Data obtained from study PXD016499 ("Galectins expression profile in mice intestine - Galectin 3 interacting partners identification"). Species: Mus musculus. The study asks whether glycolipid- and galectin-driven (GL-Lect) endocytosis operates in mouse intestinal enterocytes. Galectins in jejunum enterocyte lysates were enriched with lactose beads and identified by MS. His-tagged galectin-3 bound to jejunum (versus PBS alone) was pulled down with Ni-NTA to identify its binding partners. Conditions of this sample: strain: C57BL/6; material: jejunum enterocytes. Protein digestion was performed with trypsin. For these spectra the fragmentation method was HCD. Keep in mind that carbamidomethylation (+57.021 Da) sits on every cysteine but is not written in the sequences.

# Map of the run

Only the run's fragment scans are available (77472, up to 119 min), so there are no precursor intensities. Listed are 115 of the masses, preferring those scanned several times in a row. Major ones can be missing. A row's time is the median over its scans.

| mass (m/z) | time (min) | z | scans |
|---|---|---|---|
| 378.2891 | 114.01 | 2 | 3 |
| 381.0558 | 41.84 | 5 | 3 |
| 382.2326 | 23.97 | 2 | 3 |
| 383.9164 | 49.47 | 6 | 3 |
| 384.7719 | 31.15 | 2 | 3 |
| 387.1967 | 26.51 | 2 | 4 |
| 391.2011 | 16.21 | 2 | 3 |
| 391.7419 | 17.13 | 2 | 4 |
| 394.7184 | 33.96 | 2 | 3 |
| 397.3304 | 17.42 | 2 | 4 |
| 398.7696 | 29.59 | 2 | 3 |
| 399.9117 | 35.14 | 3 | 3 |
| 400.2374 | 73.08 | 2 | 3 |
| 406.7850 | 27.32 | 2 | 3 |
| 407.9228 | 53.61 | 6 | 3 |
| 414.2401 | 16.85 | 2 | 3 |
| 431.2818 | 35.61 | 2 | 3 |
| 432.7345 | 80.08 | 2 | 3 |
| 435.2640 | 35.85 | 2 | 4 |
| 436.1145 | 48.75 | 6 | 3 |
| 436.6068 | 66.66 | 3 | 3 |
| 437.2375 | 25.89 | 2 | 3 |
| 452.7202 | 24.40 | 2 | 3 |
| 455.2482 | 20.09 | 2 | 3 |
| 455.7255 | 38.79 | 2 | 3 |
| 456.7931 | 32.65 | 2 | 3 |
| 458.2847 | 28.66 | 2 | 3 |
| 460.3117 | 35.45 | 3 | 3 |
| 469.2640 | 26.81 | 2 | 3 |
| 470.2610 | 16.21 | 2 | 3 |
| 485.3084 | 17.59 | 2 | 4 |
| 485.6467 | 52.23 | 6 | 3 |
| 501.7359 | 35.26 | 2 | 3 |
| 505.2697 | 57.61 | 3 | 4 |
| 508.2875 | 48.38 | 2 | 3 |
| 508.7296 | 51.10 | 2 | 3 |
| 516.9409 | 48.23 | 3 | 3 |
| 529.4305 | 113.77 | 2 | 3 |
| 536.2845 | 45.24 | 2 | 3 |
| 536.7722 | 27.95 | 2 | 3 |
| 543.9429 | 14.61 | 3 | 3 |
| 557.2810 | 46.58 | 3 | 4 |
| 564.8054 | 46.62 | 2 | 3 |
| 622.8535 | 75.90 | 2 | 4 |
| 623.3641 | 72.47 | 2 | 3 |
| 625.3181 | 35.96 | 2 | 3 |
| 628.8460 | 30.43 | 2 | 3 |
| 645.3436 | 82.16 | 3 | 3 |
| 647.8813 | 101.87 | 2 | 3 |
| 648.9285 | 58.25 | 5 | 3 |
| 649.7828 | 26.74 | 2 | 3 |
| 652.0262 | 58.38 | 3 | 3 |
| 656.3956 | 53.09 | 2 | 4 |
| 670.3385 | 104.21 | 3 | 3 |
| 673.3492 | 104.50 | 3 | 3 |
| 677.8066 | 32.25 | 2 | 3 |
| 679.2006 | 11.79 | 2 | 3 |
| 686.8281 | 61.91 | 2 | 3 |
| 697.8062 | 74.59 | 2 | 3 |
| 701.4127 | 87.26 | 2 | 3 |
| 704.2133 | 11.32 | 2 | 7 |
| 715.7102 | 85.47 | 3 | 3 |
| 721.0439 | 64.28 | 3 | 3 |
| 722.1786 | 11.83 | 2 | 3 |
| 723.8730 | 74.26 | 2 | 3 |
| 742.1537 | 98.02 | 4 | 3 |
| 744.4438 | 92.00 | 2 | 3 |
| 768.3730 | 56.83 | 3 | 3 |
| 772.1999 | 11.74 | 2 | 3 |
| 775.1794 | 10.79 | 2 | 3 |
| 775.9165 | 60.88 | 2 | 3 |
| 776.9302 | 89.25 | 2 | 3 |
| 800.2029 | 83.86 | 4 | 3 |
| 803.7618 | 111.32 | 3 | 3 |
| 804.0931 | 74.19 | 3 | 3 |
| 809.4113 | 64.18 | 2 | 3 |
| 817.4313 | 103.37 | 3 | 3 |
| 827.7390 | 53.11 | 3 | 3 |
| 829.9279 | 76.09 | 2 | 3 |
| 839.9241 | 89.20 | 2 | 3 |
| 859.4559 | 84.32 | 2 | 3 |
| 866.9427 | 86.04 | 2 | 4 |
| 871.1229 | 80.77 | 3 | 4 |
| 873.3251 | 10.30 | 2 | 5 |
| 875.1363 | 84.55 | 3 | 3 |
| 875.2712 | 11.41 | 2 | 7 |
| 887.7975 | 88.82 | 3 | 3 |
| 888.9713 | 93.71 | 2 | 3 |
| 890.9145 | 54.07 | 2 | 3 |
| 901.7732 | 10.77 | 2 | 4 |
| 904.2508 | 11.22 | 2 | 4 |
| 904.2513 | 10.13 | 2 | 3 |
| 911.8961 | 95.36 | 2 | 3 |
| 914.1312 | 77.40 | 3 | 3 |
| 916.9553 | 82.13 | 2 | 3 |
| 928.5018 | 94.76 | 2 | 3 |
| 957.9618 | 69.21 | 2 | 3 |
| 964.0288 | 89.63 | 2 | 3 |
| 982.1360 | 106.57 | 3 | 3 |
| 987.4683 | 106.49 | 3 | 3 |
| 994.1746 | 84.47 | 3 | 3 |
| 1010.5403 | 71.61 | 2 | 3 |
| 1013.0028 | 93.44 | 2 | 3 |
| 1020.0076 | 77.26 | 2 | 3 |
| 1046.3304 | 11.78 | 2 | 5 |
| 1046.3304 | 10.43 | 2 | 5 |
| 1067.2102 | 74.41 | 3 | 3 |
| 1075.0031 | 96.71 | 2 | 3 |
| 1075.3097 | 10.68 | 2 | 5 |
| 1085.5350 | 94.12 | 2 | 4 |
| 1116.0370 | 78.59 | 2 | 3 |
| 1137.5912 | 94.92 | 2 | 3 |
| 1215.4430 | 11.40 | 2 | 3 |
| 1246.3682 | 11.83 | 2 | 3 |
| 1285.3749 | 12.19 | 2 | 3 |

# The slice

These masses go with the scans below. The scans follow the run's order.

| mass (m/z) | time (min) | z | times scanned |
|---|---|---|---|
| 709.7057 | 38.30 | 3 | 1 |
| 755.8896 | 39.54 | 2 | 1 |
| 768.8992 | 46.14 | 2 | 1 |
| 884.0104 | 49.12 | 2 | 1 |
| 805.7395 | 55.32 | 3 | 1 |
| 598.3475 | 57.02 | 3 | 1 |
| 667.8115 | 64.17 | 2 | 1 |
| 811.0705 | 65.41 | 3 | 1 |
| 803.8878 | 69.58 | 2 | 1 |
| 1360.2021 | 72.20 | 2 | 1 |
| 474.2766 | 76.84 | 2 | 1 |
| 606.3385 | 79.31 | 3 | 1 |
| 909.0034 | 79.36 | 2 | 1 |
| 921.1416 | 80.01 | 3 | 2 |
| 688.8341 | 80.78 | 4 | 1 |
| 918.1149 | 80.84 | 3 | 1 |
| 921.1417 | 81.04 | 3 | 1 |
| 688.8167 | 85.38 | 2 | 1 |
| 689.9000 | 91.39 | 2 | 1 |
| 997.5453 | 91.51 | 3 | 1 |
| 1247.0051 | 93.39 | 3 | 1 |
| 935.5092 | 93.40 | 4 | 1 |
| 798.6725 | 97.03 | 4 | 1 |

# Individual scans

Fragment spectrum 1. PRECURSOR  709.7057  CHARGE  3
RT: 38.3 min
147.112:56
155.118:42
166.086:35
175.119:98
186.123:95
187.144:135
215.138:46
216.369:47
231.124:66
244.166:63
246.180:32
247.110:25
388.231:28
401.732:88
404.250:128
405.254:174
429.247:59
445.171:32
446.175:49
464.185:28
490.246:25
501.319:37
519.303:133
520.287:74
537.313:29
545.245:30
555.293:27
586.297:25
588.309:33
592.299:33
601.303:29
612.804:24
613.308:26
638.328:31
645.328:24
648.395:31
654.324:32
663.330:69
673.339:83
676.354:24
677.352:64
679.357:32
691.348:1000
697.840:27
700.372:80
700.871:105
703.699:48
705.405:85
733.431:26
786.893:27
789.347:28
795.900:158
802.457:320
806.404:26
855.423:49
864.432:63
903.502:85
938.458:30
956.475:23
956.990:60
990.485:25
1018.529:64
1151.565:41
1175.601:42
Annotated peaks: none made
Candidates, best first: no confident match

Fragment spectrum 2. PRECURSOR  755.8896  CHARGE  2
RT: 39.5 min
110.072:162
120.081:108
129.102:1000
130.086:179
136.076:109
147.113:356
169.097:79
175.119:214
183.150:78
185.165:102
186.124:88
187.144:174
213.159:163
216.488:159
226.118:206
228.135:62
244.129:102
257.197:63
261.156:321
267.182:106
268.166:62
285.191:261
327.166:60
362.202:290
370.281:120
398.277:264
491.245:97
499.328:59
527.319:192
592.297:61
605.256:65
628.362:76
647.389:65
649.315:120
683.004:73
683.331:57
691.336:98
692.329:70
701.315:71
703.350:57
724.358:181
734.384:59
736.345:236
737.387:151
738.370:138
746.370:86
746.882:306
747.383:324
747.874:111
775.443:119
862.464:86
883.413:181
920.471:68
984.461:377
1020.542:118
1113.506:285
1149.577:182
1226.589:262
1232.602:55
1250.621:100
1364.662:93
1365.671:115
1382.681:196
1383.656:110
Annotated peaks:
y1 +K: 147.113
y2 +N: 261.156
y3 +T: 362.202
y4 +E: 491.245
y5 +T: 592.297
y6 +G: 649.315
y7 +S: 736.345
y8 +F: 883.413
y9 +T: 984.461
y10 +E: 1113.506
y11 +L: 1226.589
y13 +GV: 1382.681
b2 +KG: 186.124
b3 +V: 285.191
b4 +L: 398.277
b5 +E: 527.319
b6 +T: 628.362
b7 +F: 775.443
b8 +S: 862.464
b10 +GT: 1020.542
b11 +E: 1149.577
b12 +T: 1250.621
b13 +N: 1364.662
y1-18: 129.102
y1-17: 130.086
y2-17: 244.129
y13-17(2+): 683.331
b2-17: 169.097
b3-18: 267.182
b3-17: 268.166
b12-18: 1232.602
a3: 257.197
a4: 370.281
parent-18(2+): 746.882
parent-17(2+): 747.383
internal VL-28: 185.165
internal VL: 213.159
immonium F: 120.081
b13 M+1: 1365.671
Candidates, best first: {"KGVLETFSGTETNK": "high"}

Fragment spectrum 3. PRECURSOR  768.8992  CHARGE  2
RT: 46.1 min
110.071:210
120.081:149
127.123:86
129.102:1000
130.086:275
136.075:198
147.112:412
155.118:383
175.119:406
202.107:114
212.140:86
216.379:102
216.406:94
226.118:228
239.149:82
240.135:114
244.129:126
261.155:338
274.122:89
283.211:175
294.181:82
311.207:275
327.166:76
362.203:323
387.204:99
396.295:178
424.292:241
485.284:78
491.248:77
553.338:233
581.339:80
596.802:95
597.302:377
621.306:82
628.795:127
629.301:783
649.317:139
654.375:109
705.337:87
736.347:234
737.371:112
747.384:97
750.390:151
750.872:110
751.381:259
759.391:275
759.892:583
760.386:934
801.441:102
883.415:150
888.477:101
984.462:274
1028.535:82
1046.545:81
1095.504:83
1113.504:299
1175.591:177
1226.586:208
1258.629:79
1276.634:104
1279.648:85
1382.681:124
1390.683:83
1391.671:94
Relative to scan 2, this peptide measures about 26.02 Da heavier. The peaks in common include scan 2's y4, y6, y7, y8, y9, y10, y11 and y13. Shifted by that mass: scan 2's b2 to 212.140, b3 to 311.207, b4 to 424.292, b5 to 553.338, b6 to 654.375.
Annotated peaks:
y1 +K: 147.112
y2 +N: 261.155
y3 +T: 362.203
y4 +E: 491.248
y6 +GT: 649.317
y7 +S: 736.347
y8 +F: 883.415
y9 +T: 984.462
y10 +E: 1113.504
y11 +L: 1226.586
y13 +GV: 1382.681
b1 +[Delta:H(2)C(2)]-K: 155.118
b2 +G: 212.140
b3 +V: 311.207
b4 +L: 424.292
b5 +E: 553.338
b6 +T: 654.375
b7 +F: 801.441
b8 +S: 888.477
b10 +GT: 1046.545
b11 +E: 1175.591
b12 +T: 1276.634
b13 +N: 1390.683
y1-18: 129.102
y1-17: 130.086
y2-17: 244.129
y10-18: 1095.504
b3-17: 294.181
b10-18: 1028.535
b12-18: 1258.629
a1: 127.123
a3: 283.211
a4: 396.295
parent-18(2+): 759.892
parent-17(2+): 760.386
immonium F: 120.081
Candidates, best first: {"[Delta:H(2)C(2)]-KGVLETFSGTETNK": "fairly high"}

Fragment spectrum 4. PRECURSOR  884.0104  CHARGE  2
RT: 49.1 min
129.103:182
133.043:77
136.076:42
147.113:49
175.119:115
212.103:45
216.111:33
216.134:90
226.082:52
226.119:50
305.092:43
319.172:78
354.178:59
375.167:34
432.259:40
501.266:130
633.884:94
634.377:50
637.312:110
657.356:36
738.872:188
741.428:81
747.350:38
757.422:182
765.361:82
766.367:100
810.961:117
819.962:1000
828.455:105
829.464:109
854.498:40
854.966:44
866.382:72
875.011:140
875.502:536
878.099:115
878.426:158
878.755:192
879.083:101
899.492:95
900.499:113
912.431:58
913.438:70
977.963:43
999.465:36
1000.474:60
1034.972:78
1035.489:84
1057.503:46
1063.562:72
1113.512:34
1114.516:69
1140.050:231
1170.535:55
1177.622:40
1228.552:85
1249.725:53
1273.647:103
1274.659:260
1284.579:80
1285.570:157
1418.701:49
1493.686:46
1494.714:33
Annotated peaks:
y1 +K: 147.113
y4 +PQE: 501.266
y5 +R: 657.356
b11(2+): 633.884
b14(2+) +PQE: 810.961
y1-18: 129.103
b11-17: 1249.725
parent-18(2+): 875.011
parent-17(2+): 875.502
Candidates, best first: {"LGVSIREELLRPQEK": "low"}
Likely co-fragmented peptide: TSCGSPNYAAPEVISGR, 2+, precursor 883.41. Ions: y1 175.119, y3 319.172, y4 432.259, y7 757.422, y8 828.455, y9 899.492, y12 1273.647

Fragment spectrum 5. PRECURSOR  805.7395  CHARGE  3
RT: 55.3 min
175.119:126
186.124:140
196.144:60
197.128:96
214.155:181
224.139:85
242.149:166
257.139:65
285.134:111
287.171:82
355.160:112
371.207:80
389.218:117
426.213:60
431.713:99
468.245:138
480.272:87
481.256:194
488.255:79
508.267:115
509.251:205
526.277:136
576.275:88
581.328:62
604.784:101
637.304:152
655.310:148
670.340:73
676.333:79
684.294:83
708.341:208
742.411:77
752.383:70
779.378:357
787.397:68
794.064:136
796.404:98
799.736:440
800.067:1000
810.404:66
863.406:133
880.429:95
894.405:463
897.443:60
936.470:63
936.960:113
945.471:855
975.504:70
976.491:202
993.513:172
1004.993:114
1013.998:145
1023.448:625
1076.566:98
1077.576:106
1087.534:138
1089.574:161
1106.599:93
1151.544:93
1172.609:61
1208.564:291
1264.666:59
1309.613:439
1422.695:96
Annotated peaks:
y1 +R: 175.119
y5: 637.304
y6 +A: 708.341
y7 +A: 779.378
y8 +D: 894.405
y9 +E: 1023.448
y10 +K: 1151.544
y10(2+): 576.275
y11 +G: 1208.564
y11(2+): 604.784
y12 +T: 1309.613
y12(2+): 655.310
y13 +I: 1422.695
y17(2+): 945.471
y18(2+) +H: 1013.998
y18(3+): 676.333
y19(2+) +F: 1087.534
b2 +QL: 242.149
b3 +F: 389.218
b4 +H: 526.277
b7 +PEQ: 880.429
b8 +L: 993.513
b9 +I: 1106.599
b11 +TG: 1264.666
y17-18(2+): 936.470
y17-17(2+): 936.960
y18-18(2+): 1004.993
b2-18: 224.139
b3-18: 371.207
b4-18: 508.267
b4-17: 509.251
b7-17: 863.406
b7-18(2+): 431.713
b8-18: 975.504
b8-17: 976.491
b8-18(2+): 488.255
b9-17: 1089.574
b14-17(2+): 810.404
a2: 214.155
parent-18(3+): 799.736
parent-17(3+): 800.067
internal GK: 186.124
internal FH-28: 257.139
internal FH: 285.134
internal TGK: 287.171
internal PEQ: 355.160
internal PEQL: 468.245
internal PEQLI: 581.328
Candidates, best first: {"QLFHPEQLITGKEDAANNYAR": "high"}

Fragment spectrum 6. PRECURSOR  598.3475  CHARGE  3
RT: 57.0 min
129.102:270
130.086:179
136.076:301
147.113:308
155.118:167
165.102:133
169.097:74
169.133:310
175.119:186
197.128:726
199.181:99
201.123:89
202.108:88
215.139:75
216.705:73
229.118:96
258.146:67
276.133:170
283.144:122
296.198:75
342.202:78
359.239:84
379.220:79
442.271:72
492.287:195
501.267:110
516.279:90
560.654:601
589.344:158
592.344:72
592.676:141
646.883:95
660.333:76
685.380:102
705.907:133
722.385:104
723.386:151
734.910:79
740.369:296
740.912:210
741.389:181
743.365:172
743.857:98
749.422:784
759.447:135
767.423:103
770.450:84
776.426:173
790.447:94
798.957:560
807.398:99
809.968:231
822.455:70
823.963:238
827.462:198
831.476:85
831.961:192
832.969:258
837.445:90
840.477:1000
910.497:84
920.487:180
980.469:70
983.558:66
Annotated peaks:
y1 +K: 147.113
y4 +PQE: 501.267
y6 +LR: 770.450
y7(2+) +L: 442.271
y11(2+): 705.907
y12(2+) +S: 749.422
y13(2+) +V: 798.957
y14(2+) +G: 827.462
b2 +[Delta:H(2)C(2)]-LG: 197.128
b3 +V: 296.198
b8: 910.497
b11(2+) +LLR: 646.883
b13(2+) +PQ: 759.447
b14(2+) +E: 823.963
y1-18: 129.102
y1-17: 130.086
y2-18: 258.146
y12-17(2+): 740.912
y13-17(2+): 790.447
a2: 169.133
parent-18(3+): 592.344
parent-17(3+): 592.676
Candidates, best first: {"[Delta:H(2)C(2)]-LGVSIREELLRPQEK": "low"}

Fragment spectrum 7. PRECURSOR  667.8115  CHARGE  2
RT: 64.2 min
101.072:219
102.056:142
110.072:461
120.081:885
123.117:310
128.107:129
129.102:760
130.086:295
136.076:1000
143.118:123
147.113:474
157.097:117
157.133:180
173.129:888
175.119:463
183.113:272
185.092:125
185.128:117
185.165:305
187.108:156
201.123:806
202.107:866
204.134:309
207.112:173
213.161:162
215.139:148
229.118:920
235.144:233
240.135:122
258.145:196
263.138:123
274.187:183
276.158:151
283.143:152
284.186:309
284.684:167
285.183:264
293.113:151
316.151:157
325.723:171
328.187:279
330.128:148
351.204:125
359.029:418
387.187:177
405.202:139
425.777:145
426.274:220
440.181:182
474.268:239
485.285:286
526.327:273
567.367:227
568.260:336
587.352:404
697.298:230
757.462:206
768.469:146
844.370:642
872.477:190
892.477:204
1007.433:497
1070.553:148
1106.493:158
Annotated peaks:
y1 +K: 147.113
y2 +E: 276.158
y3 +E: 405.202
y4 +Y: 568.260
y5 +E: 697.298
y6 +F: 844.370
y7 +Y: 1007.433
y8 +V: 1106.493
b2 +LD: 229.118
b3 +V: 328.187
y1-18: 129.102
y1-17: 130.086
y2-18: 258.145
y3-18: 387.187
a2: 201.123
internal YFE: 440.181
immonium E: 102.056
immonium F: 120.081
immonium Y: 136.076
Candidates, best first: {"LDVYFEYEEK": "high"}
Likely co-fragmented peptide: SLDM[Oxidation]DGIIAEVR, 2+, precursor 667.83. Ions: y1 175.119, y2 274.187, b3 316.151, y4 474.268, y5 587.352, y8 872.477

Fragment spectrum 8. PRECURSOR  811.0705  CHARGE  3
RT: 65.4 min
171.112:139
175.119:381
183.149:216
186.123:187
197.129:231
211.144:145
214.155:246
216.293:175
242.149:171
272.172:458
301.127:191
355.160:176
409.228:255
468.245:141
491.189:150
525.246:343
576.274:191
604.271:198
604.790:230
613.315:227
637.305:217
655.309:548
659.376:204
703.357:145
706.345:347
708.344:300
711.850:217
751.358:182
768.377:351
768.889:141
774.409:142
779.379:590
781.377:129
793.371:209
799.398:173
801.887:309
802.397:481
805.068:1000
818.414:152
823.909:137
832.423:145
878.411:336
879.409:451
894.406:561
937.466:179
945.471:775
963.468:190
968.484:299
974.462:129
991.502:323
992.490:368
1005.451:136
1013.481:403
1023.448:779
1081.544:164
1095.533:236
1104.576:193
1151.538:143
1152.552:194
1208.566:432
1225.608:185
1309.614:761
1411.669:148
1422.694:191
Against scan 5, the neutral mass is about 15.99 Da heavier. The peaks in common include scan 5's y10, y10(2+), y11, y11(2+), y12, y12(2+), y13 and y17(2+). Shifted by that mass, divided by the ion's charge: that scan's y19(2+) to 1095.533.
Annotated peaks:
y1 +R: 175.119
y5: 637.305
y6 +A: 708.344
y7 +A: 779.379
y8 +D: 894.406
y9 +E: 1023.448
y10 +K: 1151.538
y10(2+): 576.274
y11 +G: 1208.566
y11(2+): 604.790
y12 +T: 1309.614
y12(2+): 655.309
y13 +I: 1422.694
y13(2+): 711.850
y15(2+) +QL: 832.423
y17(2+) +PE: 945.471
y19(2+) +FH[Oxidation]: 1095.533
b2 +QL: 242.149
y15-17(2+): 823.909
y18-17(2+): 1013.481
b4-17: 525.246
b7-18: 878.411
b8-18: 991.502
b8-17: 992.490
b9-18: 1104.576
a2: 214.155
parent-18(3+): 805.068
internal GK: 186.123
internal FH[Oxidation]: 301.127
internal PEQ: 355.160
internal PEQL: 468.245
Candidates, best first: {"QLFH[Oxidation]PEQLITGKEDAANNYAR": "medium"}

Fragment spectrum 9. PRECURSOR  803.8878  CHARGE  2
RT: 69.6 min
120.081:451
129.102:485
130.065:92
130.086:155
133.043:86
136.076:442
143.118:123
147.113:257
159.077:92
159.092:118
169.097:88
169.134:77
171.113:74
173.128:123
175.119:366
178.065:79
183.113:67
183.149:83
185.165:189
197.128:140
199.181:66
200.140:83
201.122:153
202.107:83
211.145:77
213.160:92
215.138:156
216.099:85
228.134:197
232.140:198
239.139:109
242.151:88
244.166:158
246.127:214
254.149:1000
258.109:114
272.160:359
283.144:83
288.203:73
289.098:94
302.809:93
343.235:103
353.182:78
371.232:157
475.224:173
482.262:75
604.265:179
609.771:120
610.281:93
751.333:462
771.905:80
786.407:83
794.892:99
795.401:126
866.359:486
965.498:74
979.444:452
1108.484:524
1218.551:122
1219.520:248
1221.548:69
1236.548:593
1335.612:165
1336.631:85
Annotated peaks:
y1 +R: 175.119
y2 +G: 232.140
y4 +NE: 475.224
y5 +E: 604.265
y6 +F: 751.333
y7 +D: 866.359
y8 +L: 979.444
y9 +E: 1108.484
y10 +Q: 1236.548
y11 +V: 1335.612
b2 +GT: 159.077
b3 +L: 272.160
b4 +V: 371.232
y10-18: 1218.551
y10-17: 1219.520
y10-18(2+): 609.771
b3-18: 254.149
b5-17: 482.262
a3: 244.166
a4: 343.235
parent-18(2+): 794.892
internal LV-28: 185.165
internal TL-18: 197.128
internal VQ-28: 200.140
internal LV: 213.160
internal TL: 215.138
internal VQ: 228.134
internal QE: 258.109
immonium F: 120.081
parent-18(2+) M+1: 795.401
Candidates, best first: {"GTLVQELDFENEGR": "high"}

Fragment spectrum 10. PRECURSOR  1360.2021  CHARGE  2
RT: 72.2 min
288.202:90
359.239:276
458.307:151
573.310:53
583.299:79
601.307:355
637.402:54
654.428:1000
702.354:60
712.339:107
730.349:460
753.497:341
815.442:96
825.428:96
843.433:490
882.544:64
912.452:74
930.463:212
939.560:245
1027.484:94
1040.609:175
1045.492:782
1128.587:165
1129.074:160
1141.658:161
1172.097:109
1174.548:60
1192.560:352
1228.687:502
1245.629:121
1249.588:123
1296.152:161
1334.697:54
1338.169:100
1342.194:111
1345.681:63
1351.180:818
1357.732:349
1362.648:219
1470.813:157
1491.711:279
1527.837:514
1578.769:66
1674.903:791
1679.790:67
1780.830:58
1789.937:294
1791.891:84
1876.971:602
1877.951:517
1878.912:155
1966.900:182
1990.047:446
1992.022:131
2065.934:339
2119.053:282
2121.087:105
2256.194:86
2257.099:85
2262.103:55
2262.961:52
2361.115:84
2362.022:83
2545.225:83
Annotated peaks:
y2 +IR: 288.202
y3 +A: 359.239
y4 +V: 458.307
y6 +PV: 654.428
y7 +V: 753.497
y8 +E: 882.544
y9 +G: 939.560
y10 +T: 1040.609
y11 +T: 1141.658
y12 +S: 1228.687
y13 +E: 1357.732
y14 +L: 1470.813
y15 +G: 1527.837
y16 +F: 1674.903
y17 +D: 1789.937
y18 +S: 1876.971
y19 +L: 1990.047
y21(2+) +HE: 1128.587
y22(2+) +S: 1172.097
y23(2+) +F: 1245.629
y24(2+) +T: 1296.152
b5: 601.307
b6 +E: 730.349
b7 +L: 843.433
b8 +S: 930.463
b9 +D: 1045.492
b10 +F: 1192.560
b11 +G: 1249.588
b13 +LE: 1491.711
b15 +ST: 1679.790
b16 +T: 1780.830
b18 +GE: 1966.900
b21 +VPV: 2262.103
y6-17: 637.402
b5-18: 583.299
b6-18: 712.339
b7-18: 825.428
b8-18: 912.452
b9-18: 1027.484
b10-18: 1174.548
a5: 573.310
a6: 702.354
a7: 815.442
parent-18(2+): 1351.180
Candidates, best first: {"KTFSHELSDFGLESTTGEVPVVAIR": "high"}

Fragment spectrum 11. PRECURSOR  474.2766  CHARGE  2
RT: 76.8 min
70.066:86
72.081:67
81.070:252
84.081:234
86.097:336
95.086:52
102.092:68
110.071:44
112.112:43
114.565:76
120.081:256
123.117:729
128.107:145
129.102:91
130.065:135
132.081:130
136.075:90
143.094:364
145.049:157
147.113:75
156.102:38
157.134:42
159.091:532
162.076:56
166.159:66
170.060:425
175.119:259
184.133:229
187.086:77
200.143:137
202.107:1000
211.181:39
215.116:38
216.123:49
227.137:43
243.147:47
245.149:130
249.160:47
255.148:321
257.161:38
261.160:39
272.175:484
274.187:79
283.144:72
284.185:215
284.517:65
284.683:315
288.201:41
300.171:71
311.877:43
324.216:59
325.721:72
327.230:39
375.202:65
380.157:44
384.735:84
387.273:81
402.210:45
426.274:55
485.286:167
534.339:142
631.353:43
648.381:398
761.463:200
Annotated peaks:
y1 +R: 175.119
y2 +V: 274.187
y3 +L: 387.273
y4 +F: 534.339
y5 +N: 648.381
y6 +L: 761.463
b2 +WL: 300.171
y2-17: 257.161
y5-17: 631.353
a2: 272.175
internal LNF: 375.202
immonium V: 72.081
immonium L/I: 86.097
immonium F: 120.081
immonium W: 159.091
Candidates, best first: {"WLNFLVR": "high"}

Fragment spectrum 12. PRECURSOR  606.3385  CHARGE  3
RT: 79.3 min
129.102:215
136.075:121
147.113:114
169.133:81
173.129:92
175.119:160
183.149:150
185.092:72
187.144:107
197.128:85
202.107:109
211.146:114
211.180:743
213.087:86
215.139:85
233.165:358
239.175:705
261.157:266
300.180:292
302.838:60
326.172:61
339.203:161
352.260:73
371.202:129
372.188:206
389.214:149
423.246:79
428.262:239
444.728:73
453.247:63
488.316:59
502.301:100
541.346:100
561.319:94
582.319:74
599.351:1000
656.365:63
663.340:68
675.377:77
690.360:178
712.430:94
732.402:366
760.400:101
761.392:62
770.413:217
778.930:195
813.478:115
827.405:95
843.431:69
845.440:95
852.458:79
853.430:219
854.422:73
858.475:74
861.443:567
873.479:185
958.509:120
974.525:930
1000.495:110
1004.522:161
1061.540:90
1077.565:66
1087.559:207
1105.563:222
Annotated peaks:
y1 +K: 147.113
y3 +QN: 389.214
y4 +I: 502.301
y5 +P: 599.351
y5(2+): 300.180
y6 +L: 712.430
y7 +T: 813.478
y14(2+): 852.458
b2 +LF: 261.157
b6: 760.400
b7 +L: 873.479
b8 +M: 1004.522
b9 +T: 1105.563
b13(2+): 778.930
y1-18: 129.102
y3-18: 371.202
y3-17: 372.188
y5-17: 582.319
y11-17(2+): 656.365
b9-18: 1087.559
b13-17(2+): 770.413
a2: 233.165
a6: 732.402
internal PIQ: 339.203
internal PIQN: 453.247
Candidates, best first: {"LFLDRDLMTLPIQNK": "high"}

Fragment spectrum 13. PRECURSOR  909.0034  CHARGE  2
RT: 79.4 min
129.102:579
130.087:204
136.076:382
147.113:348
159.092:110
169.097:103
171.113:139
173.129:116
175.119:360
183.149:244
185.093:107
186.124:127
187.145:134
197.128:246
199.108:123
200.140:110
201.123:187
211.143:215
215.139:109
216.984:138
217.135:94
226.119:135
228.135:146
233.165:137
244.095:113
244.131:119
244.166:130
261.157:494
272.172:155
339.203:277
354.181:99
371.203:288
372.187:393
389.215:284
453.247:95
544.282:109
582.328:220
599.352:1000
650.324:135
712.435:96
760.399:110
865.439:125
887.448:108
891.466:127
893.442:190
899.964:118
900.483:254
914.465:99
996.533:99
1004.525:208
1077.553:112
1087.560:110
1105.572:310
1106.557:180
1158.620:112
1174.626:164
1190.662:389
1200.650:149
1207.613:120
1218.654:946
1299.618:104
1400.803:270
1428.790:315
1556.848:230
Same neutral mass as scan 12, in a different charge state and at about the same time. Recurring here: scan 12's b2, b6, b8, b9, y1, y3, y5 and y6.
Annotated peaks:
y1 +K: 147.113
y3 +QN: 389.215
y5 +PI: 599.352
y6 +L: 712.435
b2 +LF: 261.157
b6: 760.399
b8 +LM: 1004.525
b9 +T: 1105.572
b10 +L: 1218.654
b12 +PI: 1428.790
b13 +Q: 1556.848
y1-18: 129.102
y1-17: 130.087
y2-17: 244.131
y3-18: 371.203
y3-17: 372.187
y5-17: 582.328
b9-18: 1087.560
b9-18(2+): 544.282
b10-18: 1200.650
a2: 233.165
a10: 1190.662
a12: 1400.803
parent-17(2+): 900.483
internal LP-28: 183.149
internal TL-28: 187.145
internal TL-18: 197.128
internal LP: 211.143
internal TL: 215.139
internal PIQ: 339.203
internal PIQN: 453.247
Candidates, best first: {"LFLDRDLMTLPIQNK": "high"}

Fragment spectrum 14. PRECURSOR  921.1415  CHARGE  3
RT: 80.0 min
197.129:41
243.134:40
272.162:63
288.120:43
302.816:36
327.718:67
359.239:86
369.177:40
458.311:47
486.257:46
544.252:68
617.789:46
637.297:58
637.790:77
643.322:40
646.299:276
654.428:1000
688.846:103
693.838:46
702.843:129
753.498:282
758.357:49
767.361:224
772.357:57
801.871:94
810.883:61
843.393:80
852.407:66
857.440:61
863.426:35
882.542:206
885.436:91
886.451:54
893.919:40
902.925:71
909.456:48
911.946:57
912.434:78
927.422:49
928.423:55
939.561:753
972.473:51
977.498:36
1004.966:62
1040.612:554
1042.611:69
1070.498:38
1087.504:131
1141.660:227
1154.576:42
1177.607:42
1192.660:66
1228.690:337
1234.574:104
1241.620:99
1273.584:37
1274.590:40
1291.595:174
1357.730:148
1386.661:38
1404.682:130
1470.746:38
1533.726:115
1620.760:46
Against scan 10, the neutral mass is about 42.01 Da heavier. Recurring here: scan 10's y6, y7, y8, y9, y10, y11, y12 and y13. Moved by the same mass: that scan's b5 to 643.322, b6 to 772.357, b7 to 885.436, b8 to 972.473, b9 to 1087.504.
Annotated peaks:
y3 +AIR: 359.239
y4 +V: 458.311
y6 +PV: 654.428
y6(2+): 327.718
y7 +V: 753.498
y8 +E: 882.542
y9 +G: 939.561
y10 +T: 1040.612
y11 +T: 1141.660
y12 +S: 1228.690
y13 +E: 1357.730
b2 +[Acetyl]-KT: 272.162
b5 +FSH: 643.322
b6 +E: 772.357
b7 +L: 885.436
b8 +S: 972.473
b9 +D: 1087.504
b9(2+): 544.252
b10 +F: 1234.574
b10(2+): 617.789
b11 +G: 1291.595
b11(2+): 646.299
b12 +L: 1404.682
b12(2+): 702.843
b13 +E: 1533.726
b13(2+): 767.361
b14 +S: 1620.760
b14(2+): 810.883
b18(2+): 1004.966
y17-18(2+): 886.451
b11-18: 1273.584
b11-18(2+): 637.297
b11-17(2+): 637.790
b12-18: 1386.661
b12-18(2+): 693.838
b13-18(2+): 758.357
b14-18(2+): 801.871
b15-18(2+): 852.407
b16-18(2+): 902.925
internal VP: 197.129
internal EL: 243.134
internal TGE: 288.120
b11-18 M+1: 1274.590
Candidates, best first: {"[Acetyl]-KTFSHELSDFGLESTTGEVPVVAIR": "fairly high"}

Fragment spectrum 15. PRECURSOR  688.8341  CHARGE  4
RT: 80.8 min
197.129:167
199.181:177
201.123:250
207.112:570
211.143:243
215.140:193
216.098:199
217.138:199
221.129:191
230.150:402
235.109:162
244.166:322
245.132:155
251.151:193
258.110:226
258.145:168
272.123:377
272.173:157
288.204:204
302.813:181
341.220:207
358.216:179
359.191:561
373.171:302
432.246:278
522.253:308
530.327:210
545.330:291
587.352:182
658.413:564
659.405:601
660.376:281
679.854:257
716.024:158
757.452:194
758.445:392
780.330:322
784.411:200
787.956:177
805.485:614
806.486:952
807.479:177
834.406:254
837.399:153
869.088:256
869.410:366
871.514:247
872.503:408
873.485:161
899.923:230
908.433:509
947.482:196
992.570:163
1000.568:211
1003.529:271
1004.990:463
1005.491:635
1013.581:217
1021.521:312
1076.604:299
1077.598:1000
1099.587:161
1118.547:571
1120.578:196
Annotated peaks:
y3 +PDK: 359.191
y4 +Y: 522.253
y6 +EE: 780.330
y7 +K: 908.433
y8 +I: 1021.521
y9 +V: 1120.578
y15(2+): 899.923
y17(2+) +PI: 1004.990
y18(3+) +H: 716.024
y22(3+): 869.088
b2 +FS: 235.109
b22(3+): 869.410
y8-18: 1003.529
a2: 207.112
internal ASDV: 373.171
y17(2+) M+1: 1005.491
Candidates, best first: {"FSQMLHPIFEEASDVIKEEYPDK": "high"}

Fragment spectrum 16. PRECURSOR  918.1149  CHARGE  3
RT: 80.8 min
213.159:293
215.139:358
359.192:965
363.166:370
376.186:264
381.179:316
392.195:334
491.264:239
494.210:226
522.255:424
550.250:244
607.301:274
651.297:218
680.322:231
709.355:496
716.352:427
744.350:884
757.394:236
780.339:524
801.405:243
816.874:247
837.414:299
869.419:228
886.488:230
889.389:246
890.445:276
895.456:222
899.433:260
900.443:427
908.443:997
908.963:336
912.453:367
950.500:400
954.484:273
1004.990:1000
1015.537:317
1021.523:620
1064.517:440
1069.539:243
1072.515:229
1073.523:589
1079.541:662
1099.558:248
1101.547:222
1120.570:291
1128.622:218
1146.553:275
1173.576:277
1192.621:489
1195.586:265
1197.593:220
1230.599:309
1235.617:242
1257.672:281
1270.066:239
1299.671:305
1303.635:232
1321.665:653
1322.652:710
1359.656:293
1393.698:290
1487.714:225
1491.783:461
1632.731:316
The same neutral mass as scan 15, at another charge and at about the same time. The peaks in common include that scan's y3, y4, y6, y7, y8, y9 and y17(2+).
Annotated peaks:
y3 +PDK: 359.192
y4 +Y: 522.255
y5 +E: 651.297
y6 +E: 780.339
y7 +K: 908.443
y8 +I: 1021.523
y9 +V: 1120.570
y10 +D: 1235.617
y11 +S: 1322.652
y12 +A: 1393.698
y17(2+): 1004.990
y18(2+) +H: 1073.523
y20(2+) +ML: 1195.586
b3 +FSQ: 363.166
b4 +M: 494.210
b5 +L: 607.301
b6 +H: 744.350
b8 +PI: 954.484
b9 +F: 1101.547
b10 +E: 1230.599
b11 +E: 1359.656
b11(2+): 680.322
b14 +ASD: 1632.731
b14(2+): 816.874
b20(2+): 1197.593
b22(2+) +PD: 1303.635
y18-18(2+): 1064.517
a6: 716.352
parent-17(3+): 912.453
internal VI: 213.159
internal KEEY: 550.250
Candidates, best first: {"FSQMLHPIFEEASDVIKEEYPDK": "high"}

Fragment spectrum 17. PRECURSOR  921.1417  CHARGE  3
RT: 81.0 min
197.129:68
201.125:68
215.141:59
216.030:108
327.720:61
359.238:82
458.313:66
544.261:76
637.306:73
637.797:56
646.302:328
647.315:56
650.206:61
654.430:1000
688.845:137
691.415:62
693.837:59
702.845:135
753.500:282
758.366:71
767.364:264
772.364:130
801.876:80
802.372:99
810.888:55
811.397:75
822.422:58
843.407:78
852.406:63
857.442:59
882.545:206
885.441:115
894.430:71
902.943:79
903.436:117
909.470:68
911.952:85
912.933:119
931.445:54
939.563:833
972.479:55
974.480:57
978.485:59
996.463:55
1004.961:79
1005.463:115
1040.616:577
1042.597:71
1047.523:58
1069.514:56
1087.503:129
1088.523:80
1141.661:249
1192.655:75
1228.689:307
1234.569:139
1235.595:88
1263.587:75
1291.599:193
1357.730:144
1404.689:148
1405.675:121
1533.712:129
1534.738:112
The same precursor as scan 14. The peaks in common include scan 14's y6(2+), y7, y8, y9, y10, y11, y12 and y13.
Annotated peaks:
y3 +AIR: 359.238
y4 +V: 458.313
y6 +PV: 654.430
y6(2+): 327.720
y7 +V: 753.500
y8 +E: 882.545
y9 +G: 939.563
y10 +T: 1040.616
y11 +T: 1141.661
y12 +S: 1228.689
y13 +E: 1357.730
b6: 772.364
b7 +L: 885.441
b8 +S: 972.479
b9 +D: 1087.503
b9(2+): 544.261
b10 +F: 1234.569
b11 +G: 1291.599
b11(2+): 646.302
b12 +L: 1404.689
b12(2+): 702.845
b13 +E: 1533.712
b13(2+): 767.364
b14(2+) +S: 810.888
b18(2+): 1004.961
b9-18: 1069.514
b11-18(2+): 637.306
b11-17(2+): 637.797
b12-18(2+): 693.837
b13-18(2+): 758.366
b14-18(2+): 801.876
b14-17(2+): 802.372
b15-18(2+): 852.406
b17-18(2+): 931.445
b18-17(2+): 996.463
internal VP: 197.129
internal LS: 201.125
b14(2+) M+1: 811.397
b18(2+) M+1: 1005.463
Candidates, best first: {"[Acetyl]-KTFSHELSDFGLESTTGEVPVVAIR": "fairly high"}

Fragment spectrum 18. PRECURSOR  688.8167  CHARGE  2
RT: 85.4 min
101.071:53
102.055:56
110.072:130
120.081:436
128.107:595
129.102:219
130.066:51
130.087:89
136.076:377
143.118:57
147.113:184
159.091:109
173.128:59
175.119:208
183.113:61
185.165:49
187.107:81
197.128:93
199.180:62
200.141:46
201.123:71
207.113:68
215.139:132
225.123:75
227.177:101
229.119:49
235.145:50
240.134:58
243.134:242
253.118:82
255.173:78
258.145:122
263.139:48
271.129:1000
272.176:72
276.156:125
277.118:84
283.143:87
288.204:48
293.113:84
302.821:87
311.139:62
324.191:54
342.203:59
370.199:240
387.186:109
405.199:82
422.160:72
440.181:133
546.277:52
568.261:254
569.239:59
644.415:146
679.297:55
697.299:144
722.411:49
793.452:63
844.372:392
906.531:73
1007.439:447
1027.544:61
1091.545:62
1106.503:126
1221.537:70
Against scan 7, this peptide measures about 42.01 Da heavier. Recurring here: that scan's y1, y2, y3, y4, y5, y6, y7 and y8. Shifted by that mass: that scan's b2 to 271.129, b3 to 370.199.
Annotated peaks:
y1 +K: 147.113
y2 +E: 276.156
y3 +E: 405.199
y4 +Y: 568.261
y5 +E: 697.299
y6 +F: 844.372
y7 +Y: 1007.439
y8 +V: 1106.503
y9 +D: 1221.537
b2 +[Acetyl]-LD: 271.129
b3 +V: 370.199
y1-18: 129.102
y1-17: 130.087
y2-18: 258.145
y3-18: 387.186
y5-18: 679.297
b2-18: 253.118
a1: 128.107
a2: 243.134
a3: 342.203
internal VY-28: 235.145
internal VY: 263.139
internal FE: 277.118
internal YF-28: 283.143
internal EY: 293.113
internal YF: 311.139
internal YFE: 440.181
immonium E: 102.055
immonium F: 120.081
immonium Y: 136.076
Candidates, best first: {"[Acetyl]-LDVYFEYEEK": "fairly high"}

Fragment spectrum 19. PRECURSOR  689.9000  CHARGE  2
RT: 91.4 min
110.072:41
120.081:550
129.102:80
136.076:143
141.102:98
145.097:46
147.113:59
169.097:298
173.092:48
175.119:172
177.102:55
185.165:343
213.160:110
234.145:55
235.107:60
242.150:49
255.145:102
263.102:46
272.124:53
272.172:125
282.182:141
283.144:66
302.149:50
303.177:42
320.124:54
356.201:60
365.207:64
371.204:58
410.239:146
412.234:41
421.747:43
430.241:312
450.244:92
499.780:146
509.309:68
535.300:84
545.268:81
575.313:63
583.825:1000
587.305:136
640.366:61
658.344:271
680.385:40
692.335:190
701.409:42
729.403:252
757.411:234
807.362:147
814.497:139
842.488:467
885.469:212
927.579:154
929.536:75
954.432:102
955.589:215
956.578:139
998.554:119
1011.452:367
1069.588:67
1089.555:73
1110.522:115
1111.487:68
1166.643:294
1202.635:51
Annotated peaks:
y1 +R: 175.119
y2 +Q: 303.177
y3 +F: 450.244
y4 +H: 587.305
y5 +A: 658.344
y6 +V: 757.411
y7 +Q: 885.469
y8 +L: 998.554
y8(2+): 499.780
y9 +A: 1069.588
y9(2+): 535.300
y10 +P: 1166.643
y10(2+): 583.825
y11(2+) +I: 640.366
b2 +VI: 213.160
y10-17(2+): 575.313
a2: 185.165
internal PA-28: 141.102
internal PA: 169.097
internal LQ: 242.150
internal IPA: 282.182
internal PALQ: 410.239
internal PALQV: 509.309
immonium H: 110.072
immonium F: 120.081
Candidates, best first: {"VIPALQVAHFQR": "high"}

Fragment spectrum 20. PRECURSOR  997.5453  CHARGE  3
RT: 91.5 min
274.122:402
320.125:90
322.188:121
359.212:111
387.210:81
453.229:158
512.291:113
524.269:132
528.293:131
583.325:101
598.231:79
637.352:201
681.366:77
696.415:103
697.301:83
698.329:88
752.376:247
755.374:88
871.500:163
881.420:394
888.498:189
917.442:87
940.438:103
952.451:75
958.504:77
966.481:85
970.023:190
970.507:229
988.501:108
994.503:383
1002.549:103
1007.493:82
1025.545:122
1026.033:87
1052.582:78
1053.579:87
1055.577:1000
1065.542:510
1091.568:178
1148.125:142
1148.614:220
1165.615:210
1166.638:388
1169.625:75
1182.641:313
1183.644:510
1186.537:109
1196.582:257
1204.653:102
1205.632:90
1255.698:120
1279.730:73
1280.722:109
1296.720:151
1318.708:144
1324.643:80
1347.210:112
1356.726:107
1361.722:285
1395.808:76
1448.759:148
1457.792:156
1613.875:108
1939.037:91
Annotated peaks:
y7: 871.500
y9 +PS: 1055.577
y9(2+): 528.293
y11 +SL: 1255.698
y12 +T: 1356.726
y13 +T: 1457.792
y15 +GV: 1613.875
y18 +PLD: 1939.037
y18(2+): 970.023
y20(2+) +DQ: 1091.568
y21(2+) +L: 1148.125
y22(2+) +L: 1204.653
y24(2+) +PM: 1318.708
y25(2+) +G: 1347.210
b6: 583.325
b7 +L: 696.415
b10 +LDQ: 1052.582
y19-17(2+): 1025.545
b10 M+1: 1053.579
Candidates, best first: {"AILGPMLLDQPLDGVTTSLPSPEQLKEK": "fairly high"}

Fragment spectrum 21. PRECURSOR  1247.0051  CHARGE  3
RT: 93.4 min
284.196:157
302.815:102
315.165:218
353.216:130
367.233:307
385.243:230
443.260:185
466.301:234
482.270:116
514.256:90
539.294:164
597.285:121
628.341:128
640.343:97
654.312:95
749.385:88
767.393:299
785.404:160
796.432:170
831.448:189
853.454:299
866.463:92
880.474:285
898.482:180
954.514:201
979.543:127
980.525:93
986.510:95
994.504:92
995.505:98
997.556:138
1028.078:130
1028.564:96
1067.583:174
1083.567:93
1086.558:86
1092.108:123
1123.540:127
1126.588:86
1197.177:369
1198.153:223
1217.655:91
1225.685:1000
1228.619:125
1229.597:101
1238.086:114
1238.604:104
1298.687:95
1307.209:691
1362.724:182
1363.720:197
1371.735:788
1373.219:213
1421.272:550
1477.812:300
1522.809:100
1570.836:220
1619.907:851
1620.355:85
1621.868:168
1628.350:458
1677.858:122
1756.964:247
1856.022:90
Annotated peaks:
y3 +PQA: 315.165
y4 +K: 443.260
y6 +GQ: 628.341
y8 +PA: 796.432
y9 +G: 853.454
y10 +T: 954.514
y11 +L: 1067.583
y17: 1619.907
y18 +H: 1756.964
y19 +V: 1856.022
y21(2+) +AQ: 1028.078
y22(2+) +Q: 1092.108
y24(2+) +PI: 1197.177
y25(2+) +G: 1225.685
y26(2+) +Y: 1307.209
y27(2+) +E: 1371.735
y28(2+) +V: 1421.272
y29(2+) +L: 1477.812
y31(2+) +GE: 1570.836
y32(2+) +D: 1628.350
b3 +GLL: 284.196
b4 +T: 385.243
b8: 785.404
b9 +L: 898.482
b10 +V: 997.556
b11 +E: 1126.588
y26-17(2+): 1298.687
y27-18(2+): 1362.724
b4-18: 367.233
b5-18: 466.301
b8-18: 767.393
b9-18: 880.474
b10-18: 979.543
internal QKPQ: 482.270
Candidates, best first: {"GLLTVDGELVEYGPIQAQVHPGLATLLTGPAGQKPQA": "high"}

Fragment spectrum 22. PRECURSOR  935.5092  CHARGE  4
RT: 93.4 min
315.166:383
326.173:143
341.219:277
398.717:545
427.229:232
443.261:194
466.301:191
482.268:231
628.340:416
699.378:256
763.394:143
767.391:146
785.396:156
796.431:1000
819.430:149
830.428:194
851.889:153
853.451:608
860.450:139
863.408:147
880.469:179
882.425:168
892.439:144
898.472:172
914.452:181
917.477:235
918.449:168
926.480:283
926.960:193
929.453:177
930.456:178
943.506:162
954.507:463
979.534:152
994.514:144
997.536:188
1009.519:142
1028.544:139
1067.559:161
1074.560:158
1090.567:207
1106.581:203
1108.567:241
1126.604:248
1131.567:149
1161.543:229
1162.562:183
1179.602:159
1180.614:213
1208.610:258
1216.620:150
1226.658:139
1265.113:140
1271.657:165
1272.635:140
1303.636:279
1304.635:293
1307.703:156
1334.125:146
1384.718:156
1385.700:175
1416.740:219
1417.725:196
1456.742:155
Same neutral mass as scan 21, in a different charge state and at about the same time. The peaks in common include that scan's b8, b11, y3, y4, y6, y8, y9 and y10.
Annotated peaks:
y3 +PQA: 315.166
y4 +K: 443.261
y6 +GQ: 628.340
y7 +A: 699.378
y8 +P: 796.431
y8(2+): 398.717
y9 +G: 853.451
y9(2+): 427.229
y10 +T: 954.507
b8: 785.396
b11 +LVE: 1126.604
b5-18: 466.301
b8-18: 767.391
b9-18: 880.469
b12-18: 1271.657
internal QKPQ: 482.268
Candidates, best first: {"GLLTVDGELVEYGPIQAQVHPGLATLLTGPAGQKPQA": "fairly high"}

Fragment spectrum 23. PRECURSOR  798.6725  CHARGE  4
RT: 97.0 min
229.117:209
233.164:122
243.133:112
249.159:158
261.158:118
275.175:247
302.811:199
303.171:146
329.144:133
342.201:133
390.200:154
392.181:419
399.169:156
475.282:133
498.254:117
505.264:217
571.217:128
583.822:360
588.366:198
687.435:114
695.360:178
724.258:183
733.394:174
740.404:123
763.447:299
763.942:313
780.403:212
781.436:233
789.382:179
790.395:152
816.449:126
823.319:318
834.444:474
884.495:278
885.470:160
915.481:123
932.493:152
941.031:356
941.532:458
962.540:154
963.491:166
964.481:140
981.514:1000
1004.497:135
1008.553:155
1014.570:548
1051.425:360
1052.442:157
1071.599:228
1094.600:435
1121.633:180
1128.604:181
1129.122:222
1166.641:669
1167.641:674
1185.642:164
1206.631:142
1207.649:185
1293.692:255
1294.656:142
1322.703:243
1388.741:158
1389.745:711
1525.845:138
Annotated peaks:
y4: 475.282
y5 +L: 588.366
y6 +V: 687.435
y9 +SSF: 1008.553
y10 +L: 1121.633
y14: 1525.845
y14(2+): 763.447
y16(2+) +NQ: 884.495
y17(2+) +L: 941.031
y18(2+) +F: 1014.570
y20(2+) +DL: 1128.604
y24(3+): 915.481
b6: 724.258
b7 +V: 823.319
b9 +LD: 1051.425
y17-17(2+): 932.493
internal EVL: 342.201
y17(2+) M+1: 941.532
Candidates, best first: {"ISSCM[Oxidation]EVLDLFLNQPHAVLSSFVLAEKK": "fairly high"}

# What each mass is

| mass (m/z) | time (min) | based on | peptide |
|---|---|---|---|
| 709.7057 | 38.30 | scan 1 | not assigned |
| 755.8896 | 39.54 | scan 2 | KGVLETFSGTETNK |
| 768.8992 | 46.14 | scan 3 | [Delta:H(2)C(2)]-KGVLETFSGTETNK |
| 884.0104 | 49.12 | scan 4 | LGVSIREELLRPQEK (uncertain) |
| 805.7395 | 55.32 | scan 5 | QLFHPEQLITGKEDAANNYAR |
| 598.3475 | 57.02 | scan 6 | [Delta:H(2)C(2)]-LGVSIREELLRPQEK (uncertain) |
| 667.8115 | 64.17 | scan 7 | LDVYFEYEEK |
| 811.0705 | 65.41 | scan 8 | QLFH[Oxidation]PEQLITGKEDAANNYAR (uncertain) |
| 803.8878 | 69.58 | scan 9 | GTLVQELDFENEGR |
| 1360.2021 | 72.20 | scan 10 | KTFSHELSDFGLESTTGEVPVVAIR |
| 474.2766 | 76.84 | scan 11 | WLNFLVR |
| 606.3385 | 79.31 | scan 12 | LFLDRDLMTLPIQNK |
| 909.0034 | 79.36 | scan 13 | LFLDRDLMTLPIQNK |
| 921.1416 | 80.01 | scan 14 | [Acetyl]-KTFSHELSDFGLESTTGEVPVVAIR |
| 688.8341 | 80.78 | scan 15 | FSQMLHPIFEEASDVIKEEYPDK |
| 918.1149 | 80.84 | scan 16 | FSQMLHPIFEEASDVIKEEYPDK |
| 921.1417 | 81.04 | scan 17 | [Acetyl]-KTFSHELSDFGLESTTGEVPVVAIR |
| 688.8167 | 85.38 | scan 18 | [Acetyl]-LDVYFEYEEK |
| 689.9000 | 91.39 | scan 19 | VIPALQVAHFQR |
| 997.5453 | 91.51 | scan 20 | AILGPMLLDQPLDGVTTSLPSPEQLKEK |
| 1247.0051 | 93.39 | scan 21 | GLLTVDGELVEYGPIQAQVHPGLATLLTGPAGQKPQA |
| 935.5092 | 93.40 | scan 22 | GLLTVDGELVEYGPIQAQVHPGLATLLTGPAGQKPQA |
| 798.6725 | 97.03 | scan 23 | ISSCM[Oxidation]EVLDLFLNQPHAVLSSFVLAEKK |